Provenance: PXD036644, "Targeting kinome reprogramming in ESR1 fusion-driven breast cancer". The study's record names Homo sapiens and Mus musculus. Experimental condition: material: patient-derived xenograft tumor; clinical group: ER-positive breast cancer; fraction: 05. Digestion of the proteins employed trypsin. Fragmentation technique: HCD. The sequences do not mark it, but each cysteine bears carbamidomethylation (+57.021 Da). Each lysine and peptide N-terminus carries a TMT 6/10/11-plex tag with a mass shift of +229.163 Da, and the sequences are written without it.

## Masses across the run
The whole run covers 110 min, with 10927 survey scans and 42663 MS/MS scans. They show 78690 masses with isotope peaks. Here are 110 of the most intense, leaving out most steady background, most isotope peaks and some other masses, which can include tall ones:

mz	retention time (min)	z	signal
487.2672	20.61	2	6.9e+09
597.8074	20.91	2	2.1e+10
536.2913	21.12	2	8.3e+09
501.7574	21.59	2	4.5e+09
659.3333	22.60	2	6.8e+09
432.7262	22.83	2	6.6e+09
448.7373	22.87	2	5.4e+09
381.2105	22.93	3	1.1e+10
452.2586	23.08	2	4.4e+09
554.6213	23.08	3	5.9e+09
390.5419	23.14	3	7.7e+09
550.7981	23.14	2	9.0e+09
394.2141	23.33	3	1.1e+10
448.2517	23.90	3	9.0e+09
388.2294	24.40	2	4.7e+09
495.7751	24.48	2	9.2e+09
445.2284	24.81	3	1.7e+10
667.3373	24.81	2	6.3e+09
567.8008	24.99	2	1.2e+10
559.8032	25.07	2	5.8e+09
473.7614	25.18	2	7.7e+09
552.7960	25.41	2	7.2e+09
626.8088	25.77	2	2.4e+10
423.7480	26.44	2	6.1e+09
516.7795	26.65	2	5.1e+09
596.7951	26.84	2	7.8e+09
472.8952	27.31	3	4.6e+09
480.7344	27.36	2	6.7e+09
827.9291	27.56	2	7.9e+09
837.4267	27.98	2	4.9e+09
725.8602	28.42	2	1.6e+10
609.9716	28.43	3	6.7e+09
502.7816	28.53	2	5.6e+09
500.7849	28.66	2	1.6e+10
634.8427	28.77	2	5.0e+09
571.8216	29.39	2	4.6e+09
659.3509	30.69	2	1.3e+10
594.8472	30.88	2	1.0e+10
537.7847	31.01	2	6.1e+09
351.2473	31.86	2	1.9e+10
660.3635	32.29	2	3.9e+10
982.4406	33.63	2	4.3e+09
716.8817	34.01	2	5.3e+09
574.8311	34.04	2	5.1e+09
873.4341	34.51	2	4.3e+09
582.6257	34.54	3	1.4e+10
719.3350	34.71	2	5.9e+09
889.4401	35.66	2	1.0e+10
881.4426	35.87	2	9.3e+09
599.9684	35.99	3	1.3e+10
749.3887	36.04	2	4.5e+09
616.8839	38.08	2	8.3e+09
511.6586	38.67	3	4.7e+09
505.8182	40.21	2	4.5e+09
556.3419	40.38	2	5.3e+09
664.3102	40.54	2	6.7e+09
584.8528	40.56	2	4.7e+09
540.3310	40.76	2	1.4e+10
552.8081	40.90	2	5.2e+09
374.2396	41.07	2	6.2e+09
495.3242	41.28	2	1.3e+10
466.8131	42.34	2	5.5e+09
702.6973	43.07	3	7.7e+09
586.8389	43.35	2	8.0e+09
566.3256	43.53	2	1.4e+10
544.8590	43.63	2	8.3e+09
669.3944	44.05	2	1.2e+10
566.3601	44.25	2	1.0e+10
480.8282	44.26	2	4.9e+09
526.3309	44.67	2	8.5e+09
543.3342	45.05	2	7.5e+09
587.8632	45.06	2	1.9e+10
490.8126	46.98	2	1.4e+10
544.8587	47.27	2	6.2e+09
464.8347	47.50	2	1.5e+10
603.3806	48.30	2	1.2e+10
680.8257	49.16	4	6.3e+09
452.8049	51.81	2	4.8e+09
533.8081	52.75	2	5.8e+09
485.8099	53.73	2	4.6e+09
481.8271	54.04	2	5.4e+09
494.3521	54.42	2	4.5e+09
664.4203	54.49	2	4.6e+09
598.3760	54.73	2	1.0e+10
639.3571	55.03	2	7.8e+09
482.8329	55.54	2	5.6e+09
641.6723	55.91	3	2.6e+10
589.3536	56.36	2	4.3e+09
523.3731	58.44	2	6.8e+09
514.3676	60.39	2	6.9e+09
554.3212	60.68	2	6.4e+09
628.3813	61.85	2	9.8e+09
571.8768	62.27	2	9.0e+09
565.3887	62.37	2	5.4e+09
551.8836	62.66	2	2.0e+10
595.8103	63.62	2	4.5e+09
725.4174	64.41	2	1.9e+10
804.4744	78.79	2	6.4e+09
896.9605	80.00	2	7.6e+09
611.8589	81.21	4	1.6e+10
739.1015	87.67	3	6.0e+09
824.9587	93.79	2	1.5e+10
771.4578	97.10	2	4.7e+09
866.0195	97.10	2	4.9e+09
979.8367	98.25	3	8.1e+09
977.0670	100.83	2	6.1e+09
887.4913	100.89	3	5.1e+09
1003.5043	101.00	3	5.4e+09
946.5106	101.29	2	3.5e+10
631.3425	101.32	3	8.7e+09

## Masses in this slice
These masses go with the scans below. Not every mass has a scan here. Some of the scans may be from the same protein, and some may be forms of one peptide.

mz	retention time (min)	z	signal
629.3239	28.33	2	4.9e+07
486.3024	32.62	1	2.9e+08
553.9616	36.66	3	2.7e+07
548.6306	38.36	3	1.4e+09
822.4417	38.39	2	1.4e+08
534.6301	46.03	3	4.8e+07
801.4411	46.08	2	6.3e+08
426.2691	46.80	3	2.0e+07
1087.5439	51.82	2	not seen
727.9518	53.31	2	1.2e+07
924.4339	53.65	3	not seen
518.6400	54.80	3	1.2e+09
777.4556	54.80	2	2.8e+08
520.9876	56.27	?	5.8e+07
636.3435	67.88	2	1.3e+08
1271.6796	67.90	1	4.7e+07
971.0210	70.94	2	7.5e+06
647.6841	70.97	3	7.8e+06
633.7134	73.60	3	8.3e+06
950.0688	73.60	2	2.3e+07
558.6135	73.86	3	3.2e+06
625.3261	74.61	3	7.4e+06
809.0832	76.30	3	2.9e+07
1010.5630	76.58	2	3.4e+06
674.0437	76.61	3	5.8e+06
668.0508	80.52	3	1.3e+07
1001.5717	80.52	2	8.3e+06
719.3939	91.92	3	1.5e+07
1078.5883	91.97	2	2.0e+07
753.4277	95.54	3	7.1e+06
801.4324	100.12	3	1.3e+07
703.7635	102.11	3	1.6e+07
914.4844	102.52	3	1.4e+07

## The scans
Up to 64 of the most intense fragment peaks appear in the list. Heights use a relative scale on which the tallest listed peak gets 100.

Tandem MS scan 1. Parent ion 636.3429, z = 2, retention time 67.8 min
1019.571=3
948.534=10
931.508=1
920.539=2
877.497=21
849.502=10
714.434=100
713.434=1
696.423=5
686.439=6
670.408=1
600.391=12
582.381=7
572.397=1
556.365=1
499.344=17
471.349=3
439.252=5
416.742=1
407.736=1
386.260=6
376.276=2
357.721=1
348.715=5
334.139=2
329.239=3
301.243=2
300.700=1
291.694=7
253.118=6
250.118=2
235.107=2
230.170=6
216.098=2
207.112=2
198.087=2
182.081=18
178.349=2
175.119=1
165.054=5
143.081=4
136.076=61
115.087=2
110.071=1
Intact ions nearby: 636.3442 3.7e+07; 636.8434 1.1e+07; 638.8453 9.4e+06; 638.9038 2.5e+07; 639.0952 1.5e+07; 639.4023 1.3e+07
Identified fragments: 115.09 internal AA-CO; 136.08 imm Y; 143.08 internal AA; 182.08 y1; 198.09 internal TN-H2O; 216.10 internal TN; 230.17 whole tag; 235.11 y2-H2O; 253.12 y2; 301.24 a1; 329.24 b1; 386.26 b2; 471.35 a3; 499.34 b3; 572.40 a4; 582.38 b4-H2O; 600.39 b4; 686.44 a5; 696.42 b5-H2O; 714.43 b5; 849.50 a6; 877.50 b6; 920.54 a7; 931.51 b7-NH3; 948.53 b7; 1019.57 b8
Rank 1: VGLTNYAAAY
ID confidence: high, 99%
Also possible: none

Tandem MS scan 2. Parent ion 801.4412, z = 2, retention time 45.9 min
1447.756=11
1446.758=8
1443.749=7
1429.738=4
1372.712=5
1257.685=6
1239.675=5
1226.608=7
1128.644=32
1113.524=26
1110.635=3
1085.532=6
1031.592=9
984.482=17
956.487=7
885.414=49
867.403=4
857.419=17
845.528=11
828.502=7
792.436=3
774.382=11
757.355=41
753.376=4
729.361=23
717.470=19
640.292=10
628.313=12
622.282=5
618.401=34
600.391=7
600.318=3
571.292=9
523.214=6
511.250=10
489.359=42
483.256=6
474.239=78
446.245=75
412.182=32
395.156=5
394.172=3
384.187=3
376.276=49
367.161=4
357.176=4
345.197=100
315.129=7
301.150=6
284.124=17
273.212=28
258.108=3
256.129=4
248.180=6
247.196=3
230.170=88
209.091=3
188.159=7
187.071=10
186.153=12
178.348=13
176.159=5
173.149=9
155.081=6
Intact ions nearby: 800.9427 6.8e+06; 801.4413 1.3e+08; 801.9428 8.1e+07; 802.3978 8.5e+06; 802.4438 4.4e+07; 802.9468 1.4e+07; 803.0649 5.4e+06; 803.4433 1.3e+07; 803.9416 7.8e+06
Identified fragments: 155.08 internal PG; 187.07 internal GE; 230.17 whole tag; 258.11 internal EQ; 284.12 internal EPG; 315.13 internal GEQ; 345.20 b1; 357.18 internal EQV; 376.28 y1; 412.18 internal PGEQ; 446.25 a2; 474.24 b2; 489.36 y2; 511.25 internal PGEQV; 571.29 b3; 600.32 a4; 600.39 y3-H2O; 618.40 y3; 628.31 b4; 640.29 internal PGEQVE; 717.47 y4; 729.36 a5; 757.36 b5; 792.44 p-H2O(2+); 828.50 y5-NH3; 845.53 y5; 857.42 a6; 867.40 b6-H2O; 885.41 b6; 956.49 a7; 984.48 b7; 1031.59 y7; 1085.53 a8; 1110.64 y8-H2O; 1113.52 b8; 1128.64 y8; 1226.61 b9; 1239.68 y9-H2O; 1257.69 y9
Rank 1: DEPGEQVELK
ID confidence: high, 99%
Also possible: none

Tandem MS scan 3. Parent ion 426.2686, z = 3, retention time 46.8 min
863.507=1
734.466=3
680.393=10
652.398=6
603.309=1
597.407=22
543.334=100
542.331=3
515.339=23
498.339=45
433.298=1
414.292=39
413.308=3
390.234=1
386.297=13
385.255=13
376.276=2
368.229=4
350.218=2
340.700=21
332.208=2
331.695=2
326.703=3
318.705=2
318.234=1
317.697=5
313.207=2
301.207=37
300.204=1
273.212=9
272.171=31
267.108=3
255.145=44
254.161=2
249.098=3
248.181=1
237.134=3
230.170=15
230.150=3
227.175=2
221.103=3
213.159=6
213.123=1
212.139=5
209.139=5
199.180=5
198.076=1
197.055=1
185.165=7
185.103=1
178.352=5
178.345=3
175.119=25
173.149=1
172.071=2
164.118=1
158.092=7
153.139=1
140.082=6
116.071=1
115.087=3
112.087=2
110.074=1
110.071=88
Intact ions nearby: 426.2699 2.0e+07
Identified fragments: 110.07 imm H; 112.09 imm R-NH3; 158.09 y1-NH3; 175.12 y1; 185.17 internal VI-CO; 199.18 internal II-CO; 209.14 internal HV-CO; 213.16 internal VI; 227.18 internal II; 230.17 whole tag; 237.13 internal HV; 249.10 internal EH-H2O; 254.16 y2-H2O; 255.15 y2-NH3; 267.11 internal EH; 272.17 y2; 273.21 a1; 301.21 b1; 331.70 b4-H2O(2+); 340.70 b4(2+); 350.22 internal HVI; 368.23 y3-NH3; 385.26 y3; 386.30 a2; 390.23 b5(2+); 414.29 b2; 498.34 y4; 515.34 a3; 543.33 b3; 597.41 y5; 652.40 a4; 680.39 b4; 734.47 y6; 863.51 y7
Rank 1: AIEHVIIPR
ID confidence: high, 99%
Also possible: none

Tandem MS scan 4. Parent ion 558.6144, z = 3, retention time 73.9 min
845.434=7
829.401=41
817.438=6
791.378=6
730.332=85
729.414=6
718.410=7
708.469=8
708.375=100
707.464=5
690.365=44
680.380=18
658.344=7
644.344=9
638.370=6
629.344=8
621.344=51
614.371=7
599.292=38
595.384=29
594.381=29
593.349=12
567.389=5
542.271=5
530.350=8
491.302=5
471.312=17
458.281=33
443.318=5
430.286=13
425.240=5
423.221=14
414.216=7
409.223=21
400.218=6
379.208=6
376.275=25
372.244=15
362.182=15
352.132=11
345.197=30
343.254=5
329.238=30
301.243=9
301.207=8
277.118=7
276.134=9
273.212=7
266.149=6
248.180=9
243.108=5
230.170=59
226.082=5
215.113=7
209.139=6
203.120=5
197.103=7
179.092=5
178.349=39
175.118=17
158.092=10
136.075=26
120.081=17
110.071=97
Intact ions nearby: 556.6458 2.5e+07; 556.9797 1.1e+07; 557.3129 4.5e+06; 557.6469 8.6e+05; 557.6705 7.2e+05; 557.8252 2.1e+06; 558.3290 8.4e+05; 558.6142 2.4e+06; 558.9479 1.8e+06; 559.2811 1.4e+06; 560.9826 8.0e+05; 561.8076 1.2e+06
Identified fragments: 110.07 imm H; 120.08 imm F; 136.08 imm Y; 158.09 y1-NH3; 175.12 y1; 215.11 y2-NH3; 230.17 whole tag; 345.20 b1; 352.13 internal MGY; 362.18 y3-NH3; 379.21 y3; 414.22 b5-H2O(2+); 423.22 b5(2+); 430.29 a2; 458.28 b2; 542.27 y4; 593.35 a3; 599.29 y5; 621.34 b3; 680.38 a4; 690.37 b4-H2O; 708.38 b4; 730.33 y6; 817.44 a5; 829.40 y7; 845.43 b5
Rank 1: DLYSHVMGYFGR
ID confidence: high, 99%
Also possible: none

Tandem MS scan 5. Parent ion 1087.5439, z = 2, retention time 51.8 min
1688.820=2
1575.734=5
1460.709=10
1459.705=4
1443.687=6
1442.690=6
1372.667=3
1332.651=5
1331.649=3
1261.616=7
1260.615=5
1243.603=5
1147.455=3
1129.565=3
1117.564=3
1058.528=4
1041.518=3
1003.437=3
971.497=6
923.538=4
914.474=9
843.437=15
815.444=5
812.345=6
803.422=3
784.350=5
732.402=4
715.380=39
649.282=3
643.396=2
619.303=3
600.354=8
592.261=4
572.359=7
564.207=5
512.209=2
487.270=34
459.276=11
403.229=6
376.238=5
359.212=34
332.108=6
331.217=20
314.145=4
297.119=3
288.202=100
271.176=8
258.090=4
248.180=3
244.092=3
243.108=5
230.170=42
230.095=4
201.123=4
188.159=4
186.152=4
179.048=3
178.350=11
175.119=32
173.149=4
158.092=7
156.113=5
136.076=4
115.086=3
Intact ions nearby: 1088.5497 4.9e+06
Identified fragments: 158.09 y1-NH3; 175.12 y1; 201.12 internal LS; 230.17 whole tag; 243.11 internal NQ; 244.09 internal DQ; 271.18 y2-NH3; 288.20 y2; 314.15 internal ANQ; 331.22 a1; 332.11 internal SED; 359.21 b1; 403.23 y3; 459.28 a2; 487.27 b2; 572.36 a3; 600.35 b3; 619.30 y5; 715.38 b4; 803.42 y7; 815.44 a5; 843.44 b5; 914.47 b6; 971.50 b7; 1058.53 b8; 1129.57 b9; 1243.60 b10; 1260.62 y12; 1261.62 y12 iso1; 1331.65 y13; 1332.65 y13 iso1; 1442.69 b12; 1443.69 b12 iso1; 1459.71 y14
Rank 1: EQLDQAGSANQALSEDIR
ID confidence: high, 99%
Also possible: none

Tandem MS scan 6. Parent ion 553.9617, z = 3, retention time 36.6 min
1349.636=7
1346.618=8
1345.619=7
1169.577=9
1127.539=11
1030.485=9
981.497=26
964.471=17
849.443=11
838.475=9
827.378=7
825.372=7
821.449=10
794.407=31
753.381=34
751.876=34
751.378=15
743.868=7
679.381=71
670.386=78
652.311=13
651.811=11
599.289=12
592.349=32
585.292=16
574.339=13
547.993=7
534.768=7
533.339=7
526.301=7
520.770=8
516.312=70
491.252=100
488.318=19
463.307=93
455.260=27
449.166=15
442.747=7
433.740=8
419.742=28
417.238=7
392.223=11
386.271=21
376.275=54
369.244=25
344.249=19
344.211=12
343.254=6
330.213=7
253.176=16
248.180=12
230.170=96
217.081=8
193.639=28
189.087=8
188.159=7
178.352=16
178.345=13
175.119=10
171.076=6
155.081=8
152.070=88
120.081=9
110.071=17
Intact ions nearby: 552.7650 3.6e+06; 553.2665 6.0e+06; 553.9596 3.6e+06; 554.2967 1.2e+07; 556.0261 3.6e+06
Identified fragments: none
Rank 1: unidentified

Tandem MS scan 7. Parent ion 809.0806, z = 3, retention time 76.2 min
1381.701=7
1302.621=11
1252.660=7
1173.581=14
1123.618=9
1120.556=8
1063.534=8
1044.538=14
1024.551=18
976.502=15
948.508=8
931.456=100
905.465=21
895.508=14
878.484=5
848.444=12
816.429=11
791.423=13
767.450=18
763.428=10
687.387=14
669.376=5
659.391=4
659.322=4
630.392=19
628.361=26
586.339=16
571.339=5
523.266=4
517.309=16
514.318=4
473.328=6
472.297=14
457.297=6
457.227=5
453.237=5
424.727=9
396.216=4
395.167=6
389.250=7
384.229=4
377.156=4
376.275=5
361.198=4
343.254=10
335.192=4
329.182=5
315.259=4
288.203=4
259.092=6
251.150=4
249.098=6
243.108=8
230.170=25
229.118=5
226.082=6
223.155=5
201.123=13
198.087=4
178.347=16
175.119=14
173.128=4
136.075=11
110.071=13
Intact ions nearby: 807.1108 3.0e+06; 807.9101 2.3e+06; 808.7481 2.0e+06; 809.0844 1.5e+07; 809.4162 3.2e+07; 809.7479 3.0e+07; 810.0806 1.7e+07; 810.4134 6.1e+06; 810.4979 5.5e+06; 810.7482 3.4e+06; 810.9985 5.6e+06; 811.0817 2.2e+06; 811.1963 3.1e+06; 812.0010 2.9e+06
Identified fragments: 110.07 imm H; 175.12 y1; 201.12 internal DI-CO; 223.16 internal HI-CO; 229.12 internal DI; 230.17 whole tag; 251.15 internal HI; 259.09 internal EE; 288.20 y2; 315.26 a1; 343.25 b1; 377.16 internal EQH-H2O; 384.23 y6(2+); 389.25 y3; 395.17 internal EQH; 472.30 b2; 517.31 y4; 586.34 b3; 630.39 y5; 659.39 a4; 669.38 b4-H2O; 687.39 b4; 767.45 y6; 816.43 b5; 878.48 y7-NH3; 895.51 y7; 931.46 b6; 1024.55 y8; 1044.54 b7; 1123.62 y9; 1173.58 b8; 1252.66 y10; 1302.62 b9; 1381.70 y11
Rank 1: LENTEDIEEVEQHIQTIR
ID confidence: high, 99%
Also possible: none

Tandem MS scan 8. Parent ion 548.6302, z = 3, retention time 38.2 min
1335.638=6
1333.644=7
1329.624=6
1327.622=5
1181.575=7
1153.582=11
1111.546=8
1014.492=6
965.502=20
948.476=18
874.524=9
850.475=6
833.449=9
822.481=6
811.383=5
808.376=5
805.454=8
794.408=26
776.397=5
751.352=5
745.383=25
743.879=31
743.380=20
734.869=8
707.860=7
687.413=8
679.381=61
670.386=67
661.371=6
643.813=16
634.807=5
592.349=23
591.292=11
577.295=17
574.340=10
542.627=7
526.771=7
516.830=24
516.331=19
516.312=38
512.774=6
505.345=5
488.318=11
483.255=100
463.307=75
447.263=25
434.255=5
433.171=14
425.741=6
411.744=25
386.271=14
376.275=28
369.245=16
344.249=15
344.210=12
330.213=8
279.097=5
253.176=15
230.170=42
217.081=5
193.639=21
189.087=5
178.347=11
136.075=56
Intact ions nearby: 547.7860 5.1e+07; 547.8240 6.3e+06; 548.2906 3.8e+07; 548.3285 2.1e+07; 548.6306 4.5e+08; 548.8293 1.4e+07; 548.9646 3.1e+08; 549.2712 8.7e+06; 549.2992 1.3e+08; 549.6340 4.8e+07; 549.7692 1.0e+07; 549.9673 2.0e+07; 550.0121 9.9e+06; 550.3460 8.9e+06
Identified fragments: 136.08 imm Y; 189.09 internal SE-CO; 193.64 b1(2+); 217.08 internal SE; 230.17 whole tag; 279.10 internal YD; 344.21 b4(2+); 376.28 y1; 386.27 b1; 425.74 b5(2+); 433.17 internal PGYD; 463.31 y2; 483.26 b6(2+); 505.35 a2; 516.31 b2-NH3; 526.77 b7(2+); 542.63 p-H2O(3+); 574.34 y3-H2O; 591.29 b8(2+); 592.35 y3; 634.81 b9(2+); 661.37 y4-H2O; 670.39 b4-NH3; 679.38 y4; 687.41 b4; 776.40 y5-H2O; 794.41 y5; 822.48 a5; 833.45 b5-NH3; 850.48 b5; 948.48 b6-NH3; 965.50 b6; 1014.49 y7; 1111.55 y8; 1153.58 a8; 1181.58 b8
Rank 1: RFPGYDSESK
ID confidence: high, 99%
Also possible: none

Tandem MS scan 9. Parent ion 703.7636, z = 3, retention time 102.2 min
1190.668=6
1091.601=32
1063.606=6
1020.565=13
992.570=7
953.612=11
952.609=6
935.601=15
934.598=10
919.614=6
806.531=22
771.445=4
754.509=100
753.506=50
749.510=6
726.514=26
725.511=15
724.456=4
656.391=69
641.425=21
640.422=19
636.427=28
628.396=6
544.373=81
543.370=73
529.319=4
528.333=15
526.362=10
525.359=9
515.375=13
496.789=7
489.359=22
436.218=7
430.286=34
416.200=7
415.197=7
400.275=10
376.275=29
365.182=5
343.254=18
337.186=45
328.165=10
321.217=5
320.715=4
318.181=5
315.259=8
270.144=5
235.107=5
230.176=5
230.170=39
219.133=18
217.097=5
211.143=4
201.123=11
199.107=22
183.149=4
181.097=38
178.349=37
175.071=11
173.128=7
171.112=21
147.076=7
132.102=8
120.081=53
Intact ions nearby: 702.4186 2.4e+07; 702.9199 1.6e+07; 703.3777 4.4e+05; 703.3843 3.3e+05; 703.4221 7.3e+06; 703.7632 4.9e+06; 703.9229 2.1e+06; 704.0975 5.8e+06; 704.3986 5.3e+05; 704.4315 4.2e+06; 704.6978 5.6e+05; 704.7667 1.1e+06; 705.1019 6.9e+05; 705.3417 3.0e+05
Identified fragments: 120.08 imm F; 230.17 whole tag; 318.18 internal GIF; 365.18 internal PD[Dehydrated]GL; 376.28 y1; 400.28 b2; 436.22 internal PD[Dehydrated]GLA; 489.36 y2; 528.33 b3; 628.40 a4; 636.43 y3; 656.39 b4; 749.51 y4; 806.53 y5; 919.61 y6; 992.57 a8; 1020.57 b8; 1063.61 a9; 1091.60 b9; 1190.67 b10
Rank 1: AVQQPD[Dehydrated]GLAVLGIFLK
ID confidence: fairly high, 85%
Also possible: none

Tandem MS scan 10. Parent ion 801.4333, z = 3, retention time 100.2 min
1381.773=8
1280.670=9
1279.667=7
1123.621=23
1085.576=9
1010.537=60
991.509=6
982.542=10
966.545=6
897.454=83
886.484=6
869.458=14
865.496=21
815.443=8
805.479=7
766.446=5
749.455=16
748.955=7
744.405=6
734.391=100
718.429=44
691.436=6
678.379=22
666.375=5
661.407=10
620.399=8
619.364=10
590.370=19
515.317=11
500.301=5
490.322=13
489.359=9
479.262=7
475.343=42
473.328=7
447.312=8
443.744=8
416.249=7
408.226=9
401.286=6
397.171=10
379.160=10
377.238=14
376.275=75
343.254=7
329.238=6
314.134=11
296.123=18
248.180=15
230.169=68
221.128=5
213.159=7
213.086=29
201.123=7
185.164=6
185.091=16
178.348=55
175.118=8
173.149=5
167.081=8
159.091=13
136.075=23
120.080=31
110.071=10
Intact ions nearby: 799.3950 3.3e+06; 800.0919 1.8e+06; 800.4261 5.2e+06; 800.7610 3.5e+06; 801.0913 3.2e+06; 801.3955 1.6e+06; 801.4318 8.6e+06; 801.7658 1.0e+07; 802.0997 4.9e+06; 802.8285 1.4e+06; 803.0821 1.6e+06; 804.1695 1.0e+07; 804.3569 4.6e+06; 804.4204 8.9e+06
Identified fragments: 120.08 imm F; 136.08 imm Y; 185.09 internal PD-CO; 213.09 internal PD; 230.17 whole tag; 296.12 internal PDT-H2O; 314.13 internal PDT; 376.28 y1; 377.24 b1; 475.34 y2; 490.32 b2; 590.37 y3; 619.36 b3; 661.41 y4; 718.43 y5; 734.39 b4; 865.50 y6; 869.46 a5; 897.45 b5; 966.55 y7; 982.54 a6; 1010.54 b6; 1123.62 b7; 1279.67 y10; 1280.67 y10 iso1
Rank 1: FIEDYLLPDTTFGADVK
ID confidence: high, 99%
Also possible: none

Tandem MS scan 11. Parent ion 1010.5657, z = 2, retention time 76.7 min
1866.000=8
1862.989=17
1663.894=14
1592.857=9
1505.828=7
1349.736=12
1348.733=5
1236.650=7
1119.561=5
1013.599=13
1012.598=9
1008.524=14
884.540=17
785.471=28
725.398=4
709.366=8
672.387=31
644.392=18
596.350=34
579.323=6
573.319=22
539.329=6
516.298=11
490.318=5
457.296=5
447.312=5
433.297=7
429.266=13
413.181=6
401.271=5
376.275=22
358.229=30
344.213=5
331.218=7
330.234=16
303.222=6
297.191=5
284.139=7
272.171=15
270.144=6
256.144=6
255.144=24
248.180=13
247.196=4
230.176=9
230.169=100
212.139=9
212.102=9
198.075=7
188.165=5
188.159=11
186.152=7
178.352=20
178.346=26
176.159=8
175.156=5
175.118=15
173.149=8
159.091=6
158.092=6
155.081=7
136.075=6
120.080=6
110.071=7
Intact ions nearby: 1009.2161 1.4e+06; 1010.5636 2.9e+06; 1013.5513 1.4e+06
Identified fragments: 155.08 internal GP; 158.09 y1-NH3; 159.09 imm W; 175.12 y1; 212.10 internal GPG; 230.17 whole tag; 255.14 y2-NH3; 256.14 internal PW-CO; 272.17 y2; 284.14 internal PW; 330.23 a1; 358.23 b1; 401.27 a2; 413.18 internal PWE; 429.27 b2; 516.30 b3; 539.33 y5; 573.32 b4; 579.32 y6-NH3; 596.35 y6; 644.39 a5; 672.39 b5; 725.40 y7; 785.47 b6; 884.54 b7; 1008.52 y9; 1012.60 b8; 1119.56 y10-NH3; 1348.73 y12
Rank 1: QASGVLVQPWEGPGLPR
ID confidence: fairly high, 90%
Also possible: none

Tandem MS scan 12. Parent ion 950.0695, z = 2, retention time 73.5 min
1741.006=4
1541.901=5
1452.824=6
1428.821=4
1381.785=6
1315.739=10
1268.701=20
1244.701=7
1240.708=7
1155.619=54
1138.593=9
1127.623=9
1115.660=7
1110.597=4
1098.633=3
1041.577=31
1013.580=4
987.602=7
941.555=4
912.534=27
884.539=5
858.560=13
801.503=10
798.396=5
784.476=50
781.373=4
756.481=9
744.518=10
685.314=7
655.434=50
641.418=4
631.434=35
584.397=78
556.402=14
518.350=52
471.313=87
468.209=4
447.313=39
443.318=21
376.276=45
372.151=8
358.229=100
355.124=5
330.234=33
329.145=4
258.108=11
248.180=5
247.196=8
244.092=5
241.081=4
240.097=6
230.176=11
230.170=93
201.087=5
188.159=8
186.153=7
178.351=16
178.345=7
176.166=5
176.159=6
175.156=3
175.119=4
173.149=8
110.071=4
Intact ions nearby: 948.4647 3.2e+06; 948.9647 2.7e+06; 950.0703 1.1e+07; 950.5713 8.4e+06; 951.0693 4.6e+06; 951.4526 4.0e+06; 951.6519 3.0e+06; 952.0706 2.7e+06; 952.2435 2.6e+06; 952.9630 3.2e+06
Identified fragments: 201.09 internal AE; 230.17 whole tag; 240.10 internal EQ-H2O; 244.09 internal EN; 258.11 internal EQ; 329.15 internal AEQ; 330.23 a1; 358.23 b1; 372.15 internal QEN; 376.28 y1; 443.32 a2; 447.31 y2; 471.31 b2; 518.35 y3; 556.40 a3; 584.40 b3; 631.43 y4; 655.43 b4; 744.52 y5; 756.48 a5; 784.48 b5; 858.56 y6; 884.54 a6; 912.53 b6; 941.56 p-NH3(2+); 987.60 y7; 1013.58 a7; 1041.58 b7; 1098.63 y8-NH3; 1115.66 y8; 1127.62 a8; 1138.59 b8-NH3; 1155.62 b8; 1240.71 a9; 1244.70 y9; 1268.70 b9; 1315.74 y10; 1381.79 b10; 1428.82 y11; 1452.82 b11; 1541.90 y12
Rank 1: QLLAEQENIIAAK
ID confidence: high, 99%
Also possible: none

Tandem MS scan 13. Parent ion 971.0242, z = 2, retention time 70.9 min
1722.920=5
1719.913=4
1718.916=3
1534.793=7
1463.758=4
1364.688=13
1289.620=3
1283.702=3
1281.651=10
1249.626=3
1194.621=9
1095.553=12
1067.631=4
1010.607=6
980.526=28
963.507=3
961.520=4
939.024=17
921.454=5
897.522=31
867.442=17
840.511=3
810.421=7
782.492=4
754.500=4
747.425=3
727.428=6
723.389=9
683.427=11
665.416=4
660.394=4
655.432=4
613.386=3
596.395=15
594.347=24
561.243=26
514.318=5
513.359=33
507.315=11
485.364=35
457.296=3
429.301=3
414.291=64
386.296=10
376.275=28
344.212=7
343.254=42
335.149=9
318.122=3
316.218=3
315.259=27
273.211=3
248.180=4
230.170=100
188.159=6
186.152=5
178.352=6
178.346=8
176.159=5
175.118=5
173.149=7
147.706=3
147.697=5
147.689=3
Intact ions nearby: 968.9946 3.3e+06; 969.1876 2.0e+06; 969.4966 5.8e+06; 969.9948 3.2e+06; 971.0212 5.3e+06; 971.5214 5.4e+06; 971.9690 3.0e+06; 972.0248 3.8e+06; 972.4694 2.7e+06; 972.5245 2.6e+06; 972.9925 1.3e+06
Identified fragments: 230.17 whole tag; 315.26 a1; 343.25 b1; 376.28 y1; 386.30 a2; 414.29 b2; 485.36 a3; 507.32 y2; 513.36 b3; 594.35 y3; 596.40 b4-CH4SO; 660.39 b4; 683.43 b5-CH4SO; 723.39 y4; 747.43 b5; 782.49 b6-CH4SO; 810.42 y5; 867.44 y6; 897.52 b7-CH4SO; 939.02 p-CH4SO(2+); 961.52 b7; 963.51 y7-NH3; 980.53 y7; 1010.61 b8-CH4SO; 1067.63 b9-CH4SO; 1095.55 y8; 1194.62 y9; 1281.65 y10; 1283.70 b11-CH4SO; 1364.69 y11-CH4SO; 1463.76 y12-CH4SO; 1534.79 y13-CH4SO
Rank 1: LAVM[Oxidation]SVDLGSESMK
ID confidence: high, 99%
Also possible: none

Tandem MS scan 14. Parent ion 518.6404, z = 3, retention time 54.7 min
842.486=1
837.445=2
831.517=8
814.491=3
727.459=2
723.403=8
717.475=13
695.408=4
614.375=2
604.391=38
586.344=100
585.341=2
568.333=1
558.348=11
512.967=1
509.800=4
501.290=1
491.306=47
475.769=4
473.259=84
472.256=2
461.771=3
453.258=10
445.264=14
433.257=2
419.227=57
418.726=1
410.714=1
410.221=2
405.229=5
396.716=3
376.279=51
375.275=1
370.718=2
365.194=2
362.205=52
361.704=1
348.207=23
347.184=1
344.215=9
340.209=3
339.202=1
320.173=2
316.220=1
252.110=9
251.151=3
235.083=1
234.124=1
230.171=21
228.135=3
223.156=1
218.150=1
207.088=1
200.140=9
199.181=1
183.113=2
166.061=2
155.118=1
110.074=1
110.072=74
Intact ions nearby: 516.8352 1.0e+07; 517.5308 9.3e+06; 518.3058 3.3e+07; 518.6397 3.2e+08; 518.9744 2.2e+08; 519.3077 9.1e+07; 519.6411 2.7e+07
Identified fragments: 110.07 imm H; 200.14 internal NL-CO; 223.16 internal LH-CO; 228.14 internal NL; 230.17 whole tag; 251.15 internal LH; 252.11 internal HN; 316.22 a1; 344.22 b1; 362.21 b4(2+); 365.19 internal LHN; 376.28 y1; 410.22 b5-H2O(2+); 410.71 b5-NH3(2+); 419.23 b5(2+); 445.26 a2; 473.26 b2; 475.77 b6(2+); 491.31 y2; 512.97 p-NH3(3+); 558.35 a3; 568.33 b3-H2O; 586.34 b3; 604.39 y3; 695.41 a4; 717.48 y4; 723.40 b4; 814.49 y5-NH3; 831.52 y5; 837.45 b5
Rank 1: NELHNLLDK
ID confidence: high, 99%
Also possible: none

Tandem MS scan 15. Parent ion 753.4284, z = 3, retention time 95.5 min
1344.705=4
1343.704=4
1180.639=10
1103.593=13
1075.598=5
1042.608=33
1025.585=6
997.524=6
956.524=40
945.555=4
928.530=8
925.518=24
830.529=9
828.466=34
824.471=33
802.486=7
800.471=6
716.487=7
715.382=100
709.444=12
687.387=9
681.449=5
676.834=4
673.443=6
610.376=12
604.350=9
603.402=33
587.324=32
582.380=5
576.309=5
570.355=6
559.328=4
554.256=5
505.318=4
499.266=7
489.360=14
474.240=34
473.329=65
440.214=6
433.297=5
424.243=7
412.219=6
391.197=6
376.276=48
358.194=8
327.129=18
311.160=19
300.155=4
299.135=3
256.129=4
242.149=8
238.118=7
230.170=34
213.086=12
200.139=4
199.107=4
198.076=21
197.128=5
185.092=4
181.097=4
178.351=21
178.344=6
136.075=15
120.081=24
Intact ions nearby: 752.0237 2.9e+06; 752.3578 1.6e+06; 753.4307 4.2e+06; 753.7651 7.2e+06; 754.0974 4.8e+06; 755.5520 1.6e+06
Identified fragments: 120.08 imm F; 185.09 internal PD-CO; 213.09 internal PD; 230.17 whole tag; 242.15 internal IQ; 327.13 internal PDN; 376.28 y1; 440.21 internal LPDN; 474.24 b2; 489.36 y2; 554.26 internal PDNIN; 559.33 a3; 587.32 b3; 603.40 y3; 687.39 a4; 715.38 b4; 716.49 y4; 800.47 a5; 828.47 b5; 830.53 y5; 928.53 y6-NH3; 945.56 y6; 956.52 b6; 1025.59 y7-NH3; 1042.61 y7; 1075.60 a7; 1103.59 b7
Rank 1: EDIQIQFLPDNINIK
ID confidence: high, 99%
Also possible: none

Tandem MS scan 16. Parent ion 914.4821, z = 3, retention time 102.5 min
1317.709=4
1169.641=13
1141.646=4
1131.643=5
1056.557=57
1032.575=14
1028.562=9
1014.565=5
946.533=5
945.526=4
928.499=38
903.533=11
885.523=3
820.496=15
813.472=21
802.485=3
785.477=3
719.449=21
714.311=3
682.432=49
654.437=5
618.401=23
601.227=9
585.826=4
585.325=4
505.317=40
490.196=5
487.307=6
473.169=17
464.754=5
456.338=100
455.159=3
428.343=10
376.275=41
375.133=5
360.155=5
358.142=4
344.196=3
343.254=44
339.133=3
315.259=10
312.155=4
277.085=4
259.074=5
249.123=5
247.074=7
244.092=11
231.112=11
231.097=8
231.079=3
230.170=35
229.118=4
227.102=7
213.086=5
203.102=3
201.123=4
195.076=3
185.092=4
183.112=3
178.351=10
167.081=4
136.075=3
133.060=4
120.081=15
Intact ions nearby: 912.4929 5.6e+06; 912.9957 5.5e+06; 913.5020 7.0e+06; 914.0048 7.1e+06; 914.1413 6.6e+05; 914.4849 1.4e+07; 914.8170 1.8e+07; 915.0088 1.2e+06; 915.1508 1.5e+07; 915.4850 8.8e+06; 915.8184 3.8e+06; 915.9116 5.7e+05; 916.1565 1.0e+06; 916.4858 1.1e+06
Identified fragments: 120.08 imm F; 185.09 internal TT-H2O; 201.12 internal EV-CO; 203.10 internal TT; 213.09 internal TE-H2O; 227.10 internal PE; 229.12 internal EV; 230.17 whole tag; 231.10 internal TE; 231.11 internal FT-H2O; 244.09 internal DQ; 247.07 internal MD; 249.12 internal FT; 259.07 internal EM[Oxidation]-H2O; 277.09 internal EM[Oxidation]; 315.26 a1; 343.25 b1; 358.14 internal PEM; 375.13 internal MDQ; 376.28 y1; 428.34 a2; 456.34 b2; 473.17 internal PEMD; 487.31 y2-H2O; 505.32 y2; 601.23 internal PEMDQ; 618.40 y3; 654.44 a4; 682.43 b4; 714.31 internal PEMDQI; 719.45 y4; 785.48 a5; 802.49 y5-H2O; 813.47 b5; 820.50 y5; 903.53 y6-CH4SO; 928.50 b6; 1028.56 a7; 1032.58 y7-CH4SO; 1056.56 b7; 1131.64 y8-CH4SO; 1141.65 a8; 1169.64 b8
Rank 1: LIPEMDQIFTEVEM[Oxidation]TTLEK
ID confidence: high, 99%
Also possible: none

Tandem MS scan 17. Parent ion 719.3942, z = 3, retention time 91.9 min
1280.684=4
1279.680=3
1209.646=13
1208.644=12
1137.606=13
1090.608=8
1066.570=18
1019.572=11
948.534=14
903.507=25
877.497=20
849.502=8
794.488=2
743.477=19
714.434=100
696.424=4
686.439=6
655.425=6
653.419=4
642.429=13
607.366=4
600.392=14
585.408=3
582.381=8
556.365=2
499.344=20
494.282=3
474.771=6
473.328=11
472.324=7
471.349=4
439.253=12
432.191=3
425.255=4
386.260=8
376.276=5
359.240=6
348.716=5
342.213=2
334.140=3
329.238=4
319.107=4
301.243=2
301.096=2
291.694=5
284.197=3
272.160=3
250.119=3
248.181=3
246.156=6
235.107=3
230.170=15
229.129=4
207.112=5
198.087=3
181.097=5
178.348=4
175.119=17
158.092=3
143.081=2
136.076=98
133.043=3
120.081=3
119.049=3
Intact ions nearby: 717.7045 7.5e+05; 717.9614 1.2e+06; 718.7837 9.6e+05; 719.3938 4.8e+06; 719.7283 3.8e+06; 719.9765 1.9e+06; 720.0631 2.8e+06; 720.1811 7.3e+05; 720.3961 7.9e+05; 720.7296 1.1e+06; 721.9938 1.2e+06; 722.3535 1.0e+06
Against scan 1, the neutral mass is about 884.49 Da heavier. The peaks in common include that scan's b1, b2, b3, b4, b5, b6, b7 and b8. Shifted by that mass: that scan's y1 to 1066.57 (y9 here), y2 to 1137.61 (y10 here).
Identified fragments: 133.04 imm C(cam); 136.08 imm Y; 143.08 internal AA; 158.09 y1-NH3; 175.12 y1; 207.11 internal YA-CO; 229.13 y2-NH3; 230.17 whole tag; 235.11 internal YA; 246.16 y2; 272.16 internal GLT; 284.20 internal GLL; 301.10 internal CTG-H2O; 301.24 a1; 319.11 internal CTG; 329.24 b1; 342.21 y3-NH3; 359.24 y3; 386.26 b2; 432.19 internal CTGL; 471.35 a3; 472.32 y4; 499.34 b3; 582.38 b4-H2O; 585.41 y5; 600.39 b4; 642.43 y6; 686.44 a5; 696.42 b5-H2O; 714.43 b5; 743.48 y7; 849.50 a6; 877.50 b6; 903.51 y8; 948.53 b7; 1019.57 b8; 1066.57 y9; 1090.61 b9; 1137.61 y10; 1208.64 y11; 1209.65 y11 iso1; 1279.68 y12; 1280.68 y12 iso1
Rank 1: VGLTNYAAAYCTGLLLAR
ID confidence: high, 99%
Also possible: none

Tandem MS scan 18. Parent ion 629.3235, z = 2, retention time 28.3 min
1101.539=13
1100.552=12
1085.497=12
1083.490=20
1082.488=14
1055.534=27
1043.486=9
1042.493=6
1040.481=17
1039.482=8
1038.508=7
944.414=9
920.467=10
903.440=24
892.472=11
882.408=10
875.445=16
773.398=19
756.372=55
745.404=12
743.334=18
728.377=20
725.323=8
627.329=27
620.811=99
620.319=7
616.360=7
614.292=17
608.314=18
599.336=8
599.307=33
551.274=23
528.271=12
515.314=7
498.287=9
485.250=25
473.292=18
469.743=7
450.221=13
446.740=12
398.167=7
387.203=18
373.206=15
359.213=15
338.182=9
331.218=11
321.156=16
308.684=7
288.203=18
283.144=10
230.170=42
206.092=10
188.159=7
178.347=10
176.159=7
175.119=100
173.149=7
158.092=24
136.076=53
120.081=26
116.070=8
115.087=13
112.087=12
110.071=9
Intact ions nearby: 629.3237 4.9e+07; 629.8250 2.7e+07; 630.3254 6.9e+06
Identified fragments: 112.09 imm R-NH3; 120.08 imm F; 136.08 imm Y; 158.09 y1-NH3; 175.12 y1; 230.17 whole tag; 321.16 y2-NH3; 331.22 a1; 338.18 y2; 359.21 b1; 387.20 b4(2+); 450.22 y6(2+); 485.25 y3; 498.29 b2-NH3; 515.31 b2; 614.29 y4; 616.36 a3; 620.32 p-H2O(2+); 620.81 p-NH3(2+); 627.33 b3-NH3; 725.32 y5-H2O; 743.33 y5; 745.40 a4; 756.37 b4-NH3; 773.40 b4; 882.41 y6-NH3; 892.47 a5; 903.44 b5-NH3; 920.47 b5
Rank 1: EREEFYR
ID confidence: high, 99%
Also possible: none

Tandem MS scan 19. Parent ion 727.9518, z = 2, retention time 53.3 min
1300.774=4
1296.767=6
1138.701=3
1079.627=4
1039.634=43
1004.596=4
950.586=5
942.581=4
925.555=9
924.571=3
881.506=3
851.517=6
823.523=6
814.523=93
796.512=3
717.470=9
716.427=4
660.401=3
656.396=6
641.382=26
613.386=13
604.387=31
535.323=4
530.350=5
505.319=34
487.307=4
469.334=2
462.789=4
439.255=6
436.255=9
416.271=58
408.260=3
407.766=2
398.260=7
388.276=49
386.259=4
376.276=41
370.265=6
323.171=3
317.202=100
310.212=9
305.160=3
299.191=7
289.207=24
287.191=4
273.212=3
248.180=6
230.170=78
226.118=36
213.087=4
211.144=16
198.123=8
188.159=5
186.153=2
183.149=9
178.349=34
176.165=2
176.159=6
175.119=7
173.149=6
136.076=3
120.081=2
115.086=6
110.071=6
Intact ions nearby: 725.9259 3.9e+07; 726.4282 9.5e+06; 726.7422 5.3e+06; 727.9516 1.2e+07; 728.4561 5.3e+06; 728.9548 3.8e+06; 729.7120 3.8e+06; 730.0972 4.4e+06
Identified fragments: 183.15 internal PL-CO; 198.12 internal PQ-CO; 211.14 internal PL; 226.12 internal PQ; 230.17 whole tag; 289.21 a1; 310.21 internal PLV; 317.20 b1; 323.17 internal PQP; 376.28 y1; 388.28 a2; 398.26 b2-H2O; 407.77 y5(2+); 416.27 b2; 436.26 internal PQPL; 439.26 internal PLVE; 462.79 y6-H2O(2+); 487.31 y2-H2O; 505.32 y2; 535.32 internal PQPLV; 604.39 y3; 613.39 a4; 641.38 b4; 717.47 y4; 796.51 y5-H2O; 814.52 y5; 823.52 a6; 851.52 b6; 924.57 y6-H2O; 925.56 y6-NH3; 942.58 y6; 950.59 b7; 1039.63 y7; 1079.63 b8; 1138.70 y8
Rank 1: SVPQPLVEK
ID confidence: high, 99%
Also possible: none

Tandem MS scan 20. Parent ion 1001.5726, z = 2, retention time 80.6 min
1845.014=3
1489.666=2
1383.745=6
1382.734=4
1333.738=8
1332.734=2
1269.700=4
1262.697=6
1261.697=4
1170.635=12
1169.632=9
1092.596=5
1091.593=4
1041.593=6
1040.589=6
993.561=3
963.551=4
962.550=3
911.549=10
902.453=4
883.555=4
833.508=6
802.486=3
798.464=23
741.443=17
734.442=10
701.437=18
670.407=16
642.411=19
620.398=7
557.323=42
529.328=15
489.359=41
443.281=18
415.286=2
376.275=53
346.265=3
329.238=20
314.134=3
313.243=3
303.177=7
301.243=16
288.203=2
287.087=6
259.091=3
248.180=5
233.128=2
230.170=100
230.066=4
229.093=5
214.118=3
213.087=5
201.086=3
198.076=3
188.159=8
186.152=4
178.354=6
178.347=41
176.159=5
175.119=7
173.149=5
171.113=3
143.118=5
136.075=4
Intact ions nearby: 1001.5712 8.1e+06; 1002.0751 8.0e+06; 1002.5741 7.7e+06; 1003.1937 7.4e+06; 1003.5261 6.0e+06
Identified fragments: 143.12 internal GI-CO; 171.11 internal GI; 214.12 internal VN; 229.09 internal NN; 230.17 whole tag; 259.09 internal EE; 301.24 a1; 329.24 b1; 376.28 y1; 415.29 a2; 443.28 b2; 489.36 y2; 529.33 a3; 557.32 b3; 620.40 y3; 642.41 a4; 670.41 b4; 734.44 y4; 741.44 b5; 798.46 b6; 833.51 y5; 883.56 a7; 911.55 b7; 962.55 y6; 963.55 y6 iso1; 1040.59 b8; 1041.59 b8 iso1; 1091.59 y7; 1169.63 b9; 1170.64 b9 iso1; 1261.70 y9; 1332.73 y10; 1382.73 b11; 1383.75 b11 iso1
Rank 1: VNNIAGIEEVNMIK
ID confidence: high, 99%
Also possible: none

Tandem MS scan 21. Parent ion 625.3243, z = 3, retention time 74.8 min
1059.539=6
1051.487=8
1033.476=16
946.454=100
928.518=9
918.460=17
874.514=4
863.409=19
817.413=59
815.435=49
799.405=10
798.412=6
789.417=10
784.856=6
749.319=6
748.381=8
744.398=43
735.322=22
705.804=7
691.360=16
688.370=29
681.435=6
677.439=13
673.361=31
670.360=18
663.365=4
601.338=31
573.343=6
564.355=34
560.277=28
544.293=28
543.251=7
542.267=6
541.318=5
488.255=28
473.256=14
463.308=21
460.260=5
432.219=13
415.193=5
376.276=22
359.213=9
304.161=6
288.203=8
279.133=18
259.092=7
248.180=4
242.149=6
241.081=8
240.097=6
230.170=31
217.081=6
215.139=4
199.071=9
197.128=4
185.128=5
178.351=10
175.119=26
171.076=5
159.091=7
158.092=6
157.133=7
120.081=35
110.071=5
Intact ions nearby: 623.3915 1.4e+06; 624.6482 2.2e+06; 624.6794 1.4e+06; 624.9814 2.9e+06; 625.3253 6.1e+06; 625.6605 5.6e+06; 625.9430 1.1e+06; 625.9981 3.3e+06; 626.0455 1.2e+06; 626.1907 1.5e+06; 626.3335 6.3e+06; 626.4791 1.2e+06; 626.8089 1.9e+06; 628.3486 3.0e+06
Identified fragments: 157.13 internal IA-CO; 158.09 y1-NH3; 175.12 y1; 185.13 internal IA; 199.07 internal SE-H2O; 217.08 internal SE; 230.17 whole tag; 241.08 internal EE-H2O; 242.15 internal LQ; 259.09 internal EE; 304.16 y2; 359.21 b1; 415.19 y3-NH3; 432.22 y3; 460.26 a2; 488.26 b2; 542.27 y4-H2O; 543.25 y4-NH3; 560.28 y4; 573.34 a3; 601.34 b3; 670.36 b4-H2O; 673.36 y5; 688.37 b4; 744.40 y6; 789.42 a5; 798.41 y7-NH3; 799.41 b5-H2O; 815.44 y7; 817.41 b5; 918.46 a6; 928.52 y8; 946.45 b6; 1059.54 b7
Rank 1: EELSEEIAALQQER
ID confidence: high, 99%
Also possible: none

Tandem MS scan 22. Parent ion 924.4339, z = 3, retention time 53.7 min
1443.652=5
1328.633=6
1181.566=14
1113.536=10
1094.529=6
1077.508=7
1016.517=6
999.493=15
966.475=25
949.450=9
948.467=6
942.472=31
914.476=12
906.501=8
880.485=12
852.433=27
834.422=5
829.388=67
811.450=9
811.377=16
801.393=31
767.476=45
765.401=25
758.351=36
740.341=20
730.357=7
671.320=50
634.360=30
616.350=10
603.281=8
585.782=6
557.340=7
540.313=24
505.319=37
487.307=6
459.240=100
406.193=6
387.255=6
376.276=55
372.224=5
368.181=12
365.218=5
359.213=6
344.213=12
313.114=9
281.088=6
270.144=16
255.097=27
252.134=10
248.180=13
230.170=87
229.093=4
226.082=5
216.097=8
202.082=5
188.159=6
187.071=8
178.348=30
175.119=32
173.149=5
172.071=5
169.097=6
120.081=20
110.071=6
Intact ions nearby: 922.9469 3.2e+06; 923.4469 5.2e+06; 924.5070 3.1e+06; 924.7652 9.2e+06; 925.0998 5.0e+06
Identified fragments: 120.08 imm F; 172.07 internal GN; 187.07 internal GE; 202.08 internal NS; 216.10 internal SQ; 229.09 internal GNG; 230.17 whole tag; 344.21 b1; 376.28 y1; 459.24 b2; 487.31 y2-H2O; 505.32 y2; 616.35 y3-H2O; 634.36 y3; 671.32 b4; 730.36 a5; 740.34 b5-H2O; 758.35 b5; 765.40 y4; 801.39 a6; 811.38 b6-H2O; 829.39 b6; 834.42 y5-H2O; 852.43 y5; 914.48 a7; 942.47 b7; 948.47 y6-H2O; 949.45 y6-NH3; 966.48 y6; 999.49 b8; 1077.51 y7-NH3; 1094.53 y7; 1113.54 b9; 1181.57 y8; 1328.63 y9; 1443.65 b13
Rank 1: NDPDSALGNGSGEFSQNSMEEK
ID confidence: high, 99%
Also possible: none

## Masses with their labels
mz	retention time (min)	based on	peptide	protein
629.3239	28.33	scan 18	EREEFYR	ATP6V1D
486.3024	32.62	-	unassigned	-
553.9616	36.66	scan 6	unassigned	-
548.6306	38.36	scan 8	RFPGYDSESK	RPL5
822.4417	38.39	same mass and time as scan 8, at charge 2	RFPGYDSESK	RPL5
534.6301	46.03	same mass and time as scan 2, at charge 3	DEPGEQVELK	HYOU1
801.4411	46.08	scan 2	DEPGEQVELK	HYOU1
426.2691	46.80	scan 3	AIEHVIIPR	ATP6V1D
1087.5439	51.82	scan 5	EQLDQAGSANQALSEDIR	CROCC
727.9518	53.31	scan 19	SVPQPLVEK	COBLL1
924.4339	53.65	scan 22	NDPDSALGNGSGEFSQNSMEEK	COBLL1
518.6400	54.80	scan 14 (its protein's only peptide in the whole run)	NELHNLLDK	ARL8A (or a close relative) (rests on one peptide)
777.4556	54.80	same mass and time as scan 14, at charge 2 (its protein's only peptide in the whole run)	NELHNLLDK	ARL8A (or a close relative) (rests on one peptide)
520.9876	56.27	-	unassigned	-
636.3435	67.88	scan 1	VGLTNYAAAY	RPL5
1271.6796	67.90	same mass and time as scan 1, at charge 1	VGLTNYAAAY	RPL5
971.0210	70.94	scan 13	LAVM[Oxidation]SVDLGSESMK	HYOU1
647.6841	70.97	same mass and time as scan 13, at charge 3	LAVM[Oxidation]SVDLGSESMK	HYOU1
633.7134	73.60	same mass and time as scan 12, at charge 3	QLLAEQENIIAAK	Gbp2
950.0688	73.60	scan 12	QLLAEQENIIAAK	Gbp2
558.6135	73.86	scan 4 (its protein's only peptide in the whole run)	DLYSHVMGYFGR	Ralgapa1 (rests on one peptide)
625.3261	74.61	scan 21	EELSEEIAALQQER	CROCC
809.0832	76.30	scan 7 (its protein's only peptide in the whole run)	LENTEDIEEVEQHIQTIR	Lmbrd1 (rests on one peptide)
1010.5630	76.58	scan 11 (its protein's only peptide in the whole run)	QASGVLVQPWEGPGLPR	Oas3 (rests on one peptide)
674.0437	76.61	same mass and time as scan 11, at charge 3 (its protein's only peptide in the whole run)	QASGVLVQPWEGPGLPR	Oas3 (rests on one peptide)
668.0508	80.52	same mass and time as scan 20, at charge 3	VNNIAGIEEVNMIK	BTF3L4
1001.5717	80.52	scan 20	VNNIAGIEEVNMIK	BTF3L4
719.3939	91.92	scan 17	VGLTNYAAAYCTGLLLAR	RPL5
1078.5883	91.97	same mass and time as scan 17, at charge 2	VGLTNYAAAYCTGLLLAR	RPL5
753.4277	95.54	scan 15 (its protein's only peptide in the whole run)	EDIQIQFLPDNINIK	Nudcd1 (rests on one peptide)
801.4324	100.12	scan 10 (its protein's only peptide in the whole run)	FIEDYLLPDTTFGADVK	Oas1a (rests on one peptide)
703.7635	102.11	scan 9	AVQQPD[Dehydrated]GLAVLGIFLK	CA2
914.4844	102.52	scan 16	LIPEMDQIFTEVEM[Oxidation]TTLEK	HYOU1

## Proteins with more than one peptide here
- Scans 1, 8 and 17: 3 peptides of Large ribosomal subunit protein uL18 (RPL5, P46777). These scans cover residues 90-107 and 179-188 of its 297 residues.
- Scans 2, 13 and 16: 3 peptides of Hypoxia up-regulated protein 1 (HYOU1, Q9Y4L1). These scans cover residues 33-46, 614-623 and 841-859 of its 999 residues.
- Scans 3 and 18: 2 peptides of V-type proton ATPase subunit D (ATP6V1D, Q9Y5K8). These scans cover residues 171-179 and 195-201 of its 247 residues.
- Scans 5 and 21: 2 peptides of Rootletin (CROCC, Q5TZA2). These scans cover residues 241-258 and 1036-1049 of its 2017 residues.
- Scans 19 and 22: 2 peptides of Cordon-bleu protein-like 1 (COBLL1, Q53SF7). These scans cover residues 457-478 and 925-933 of its 1128 residues.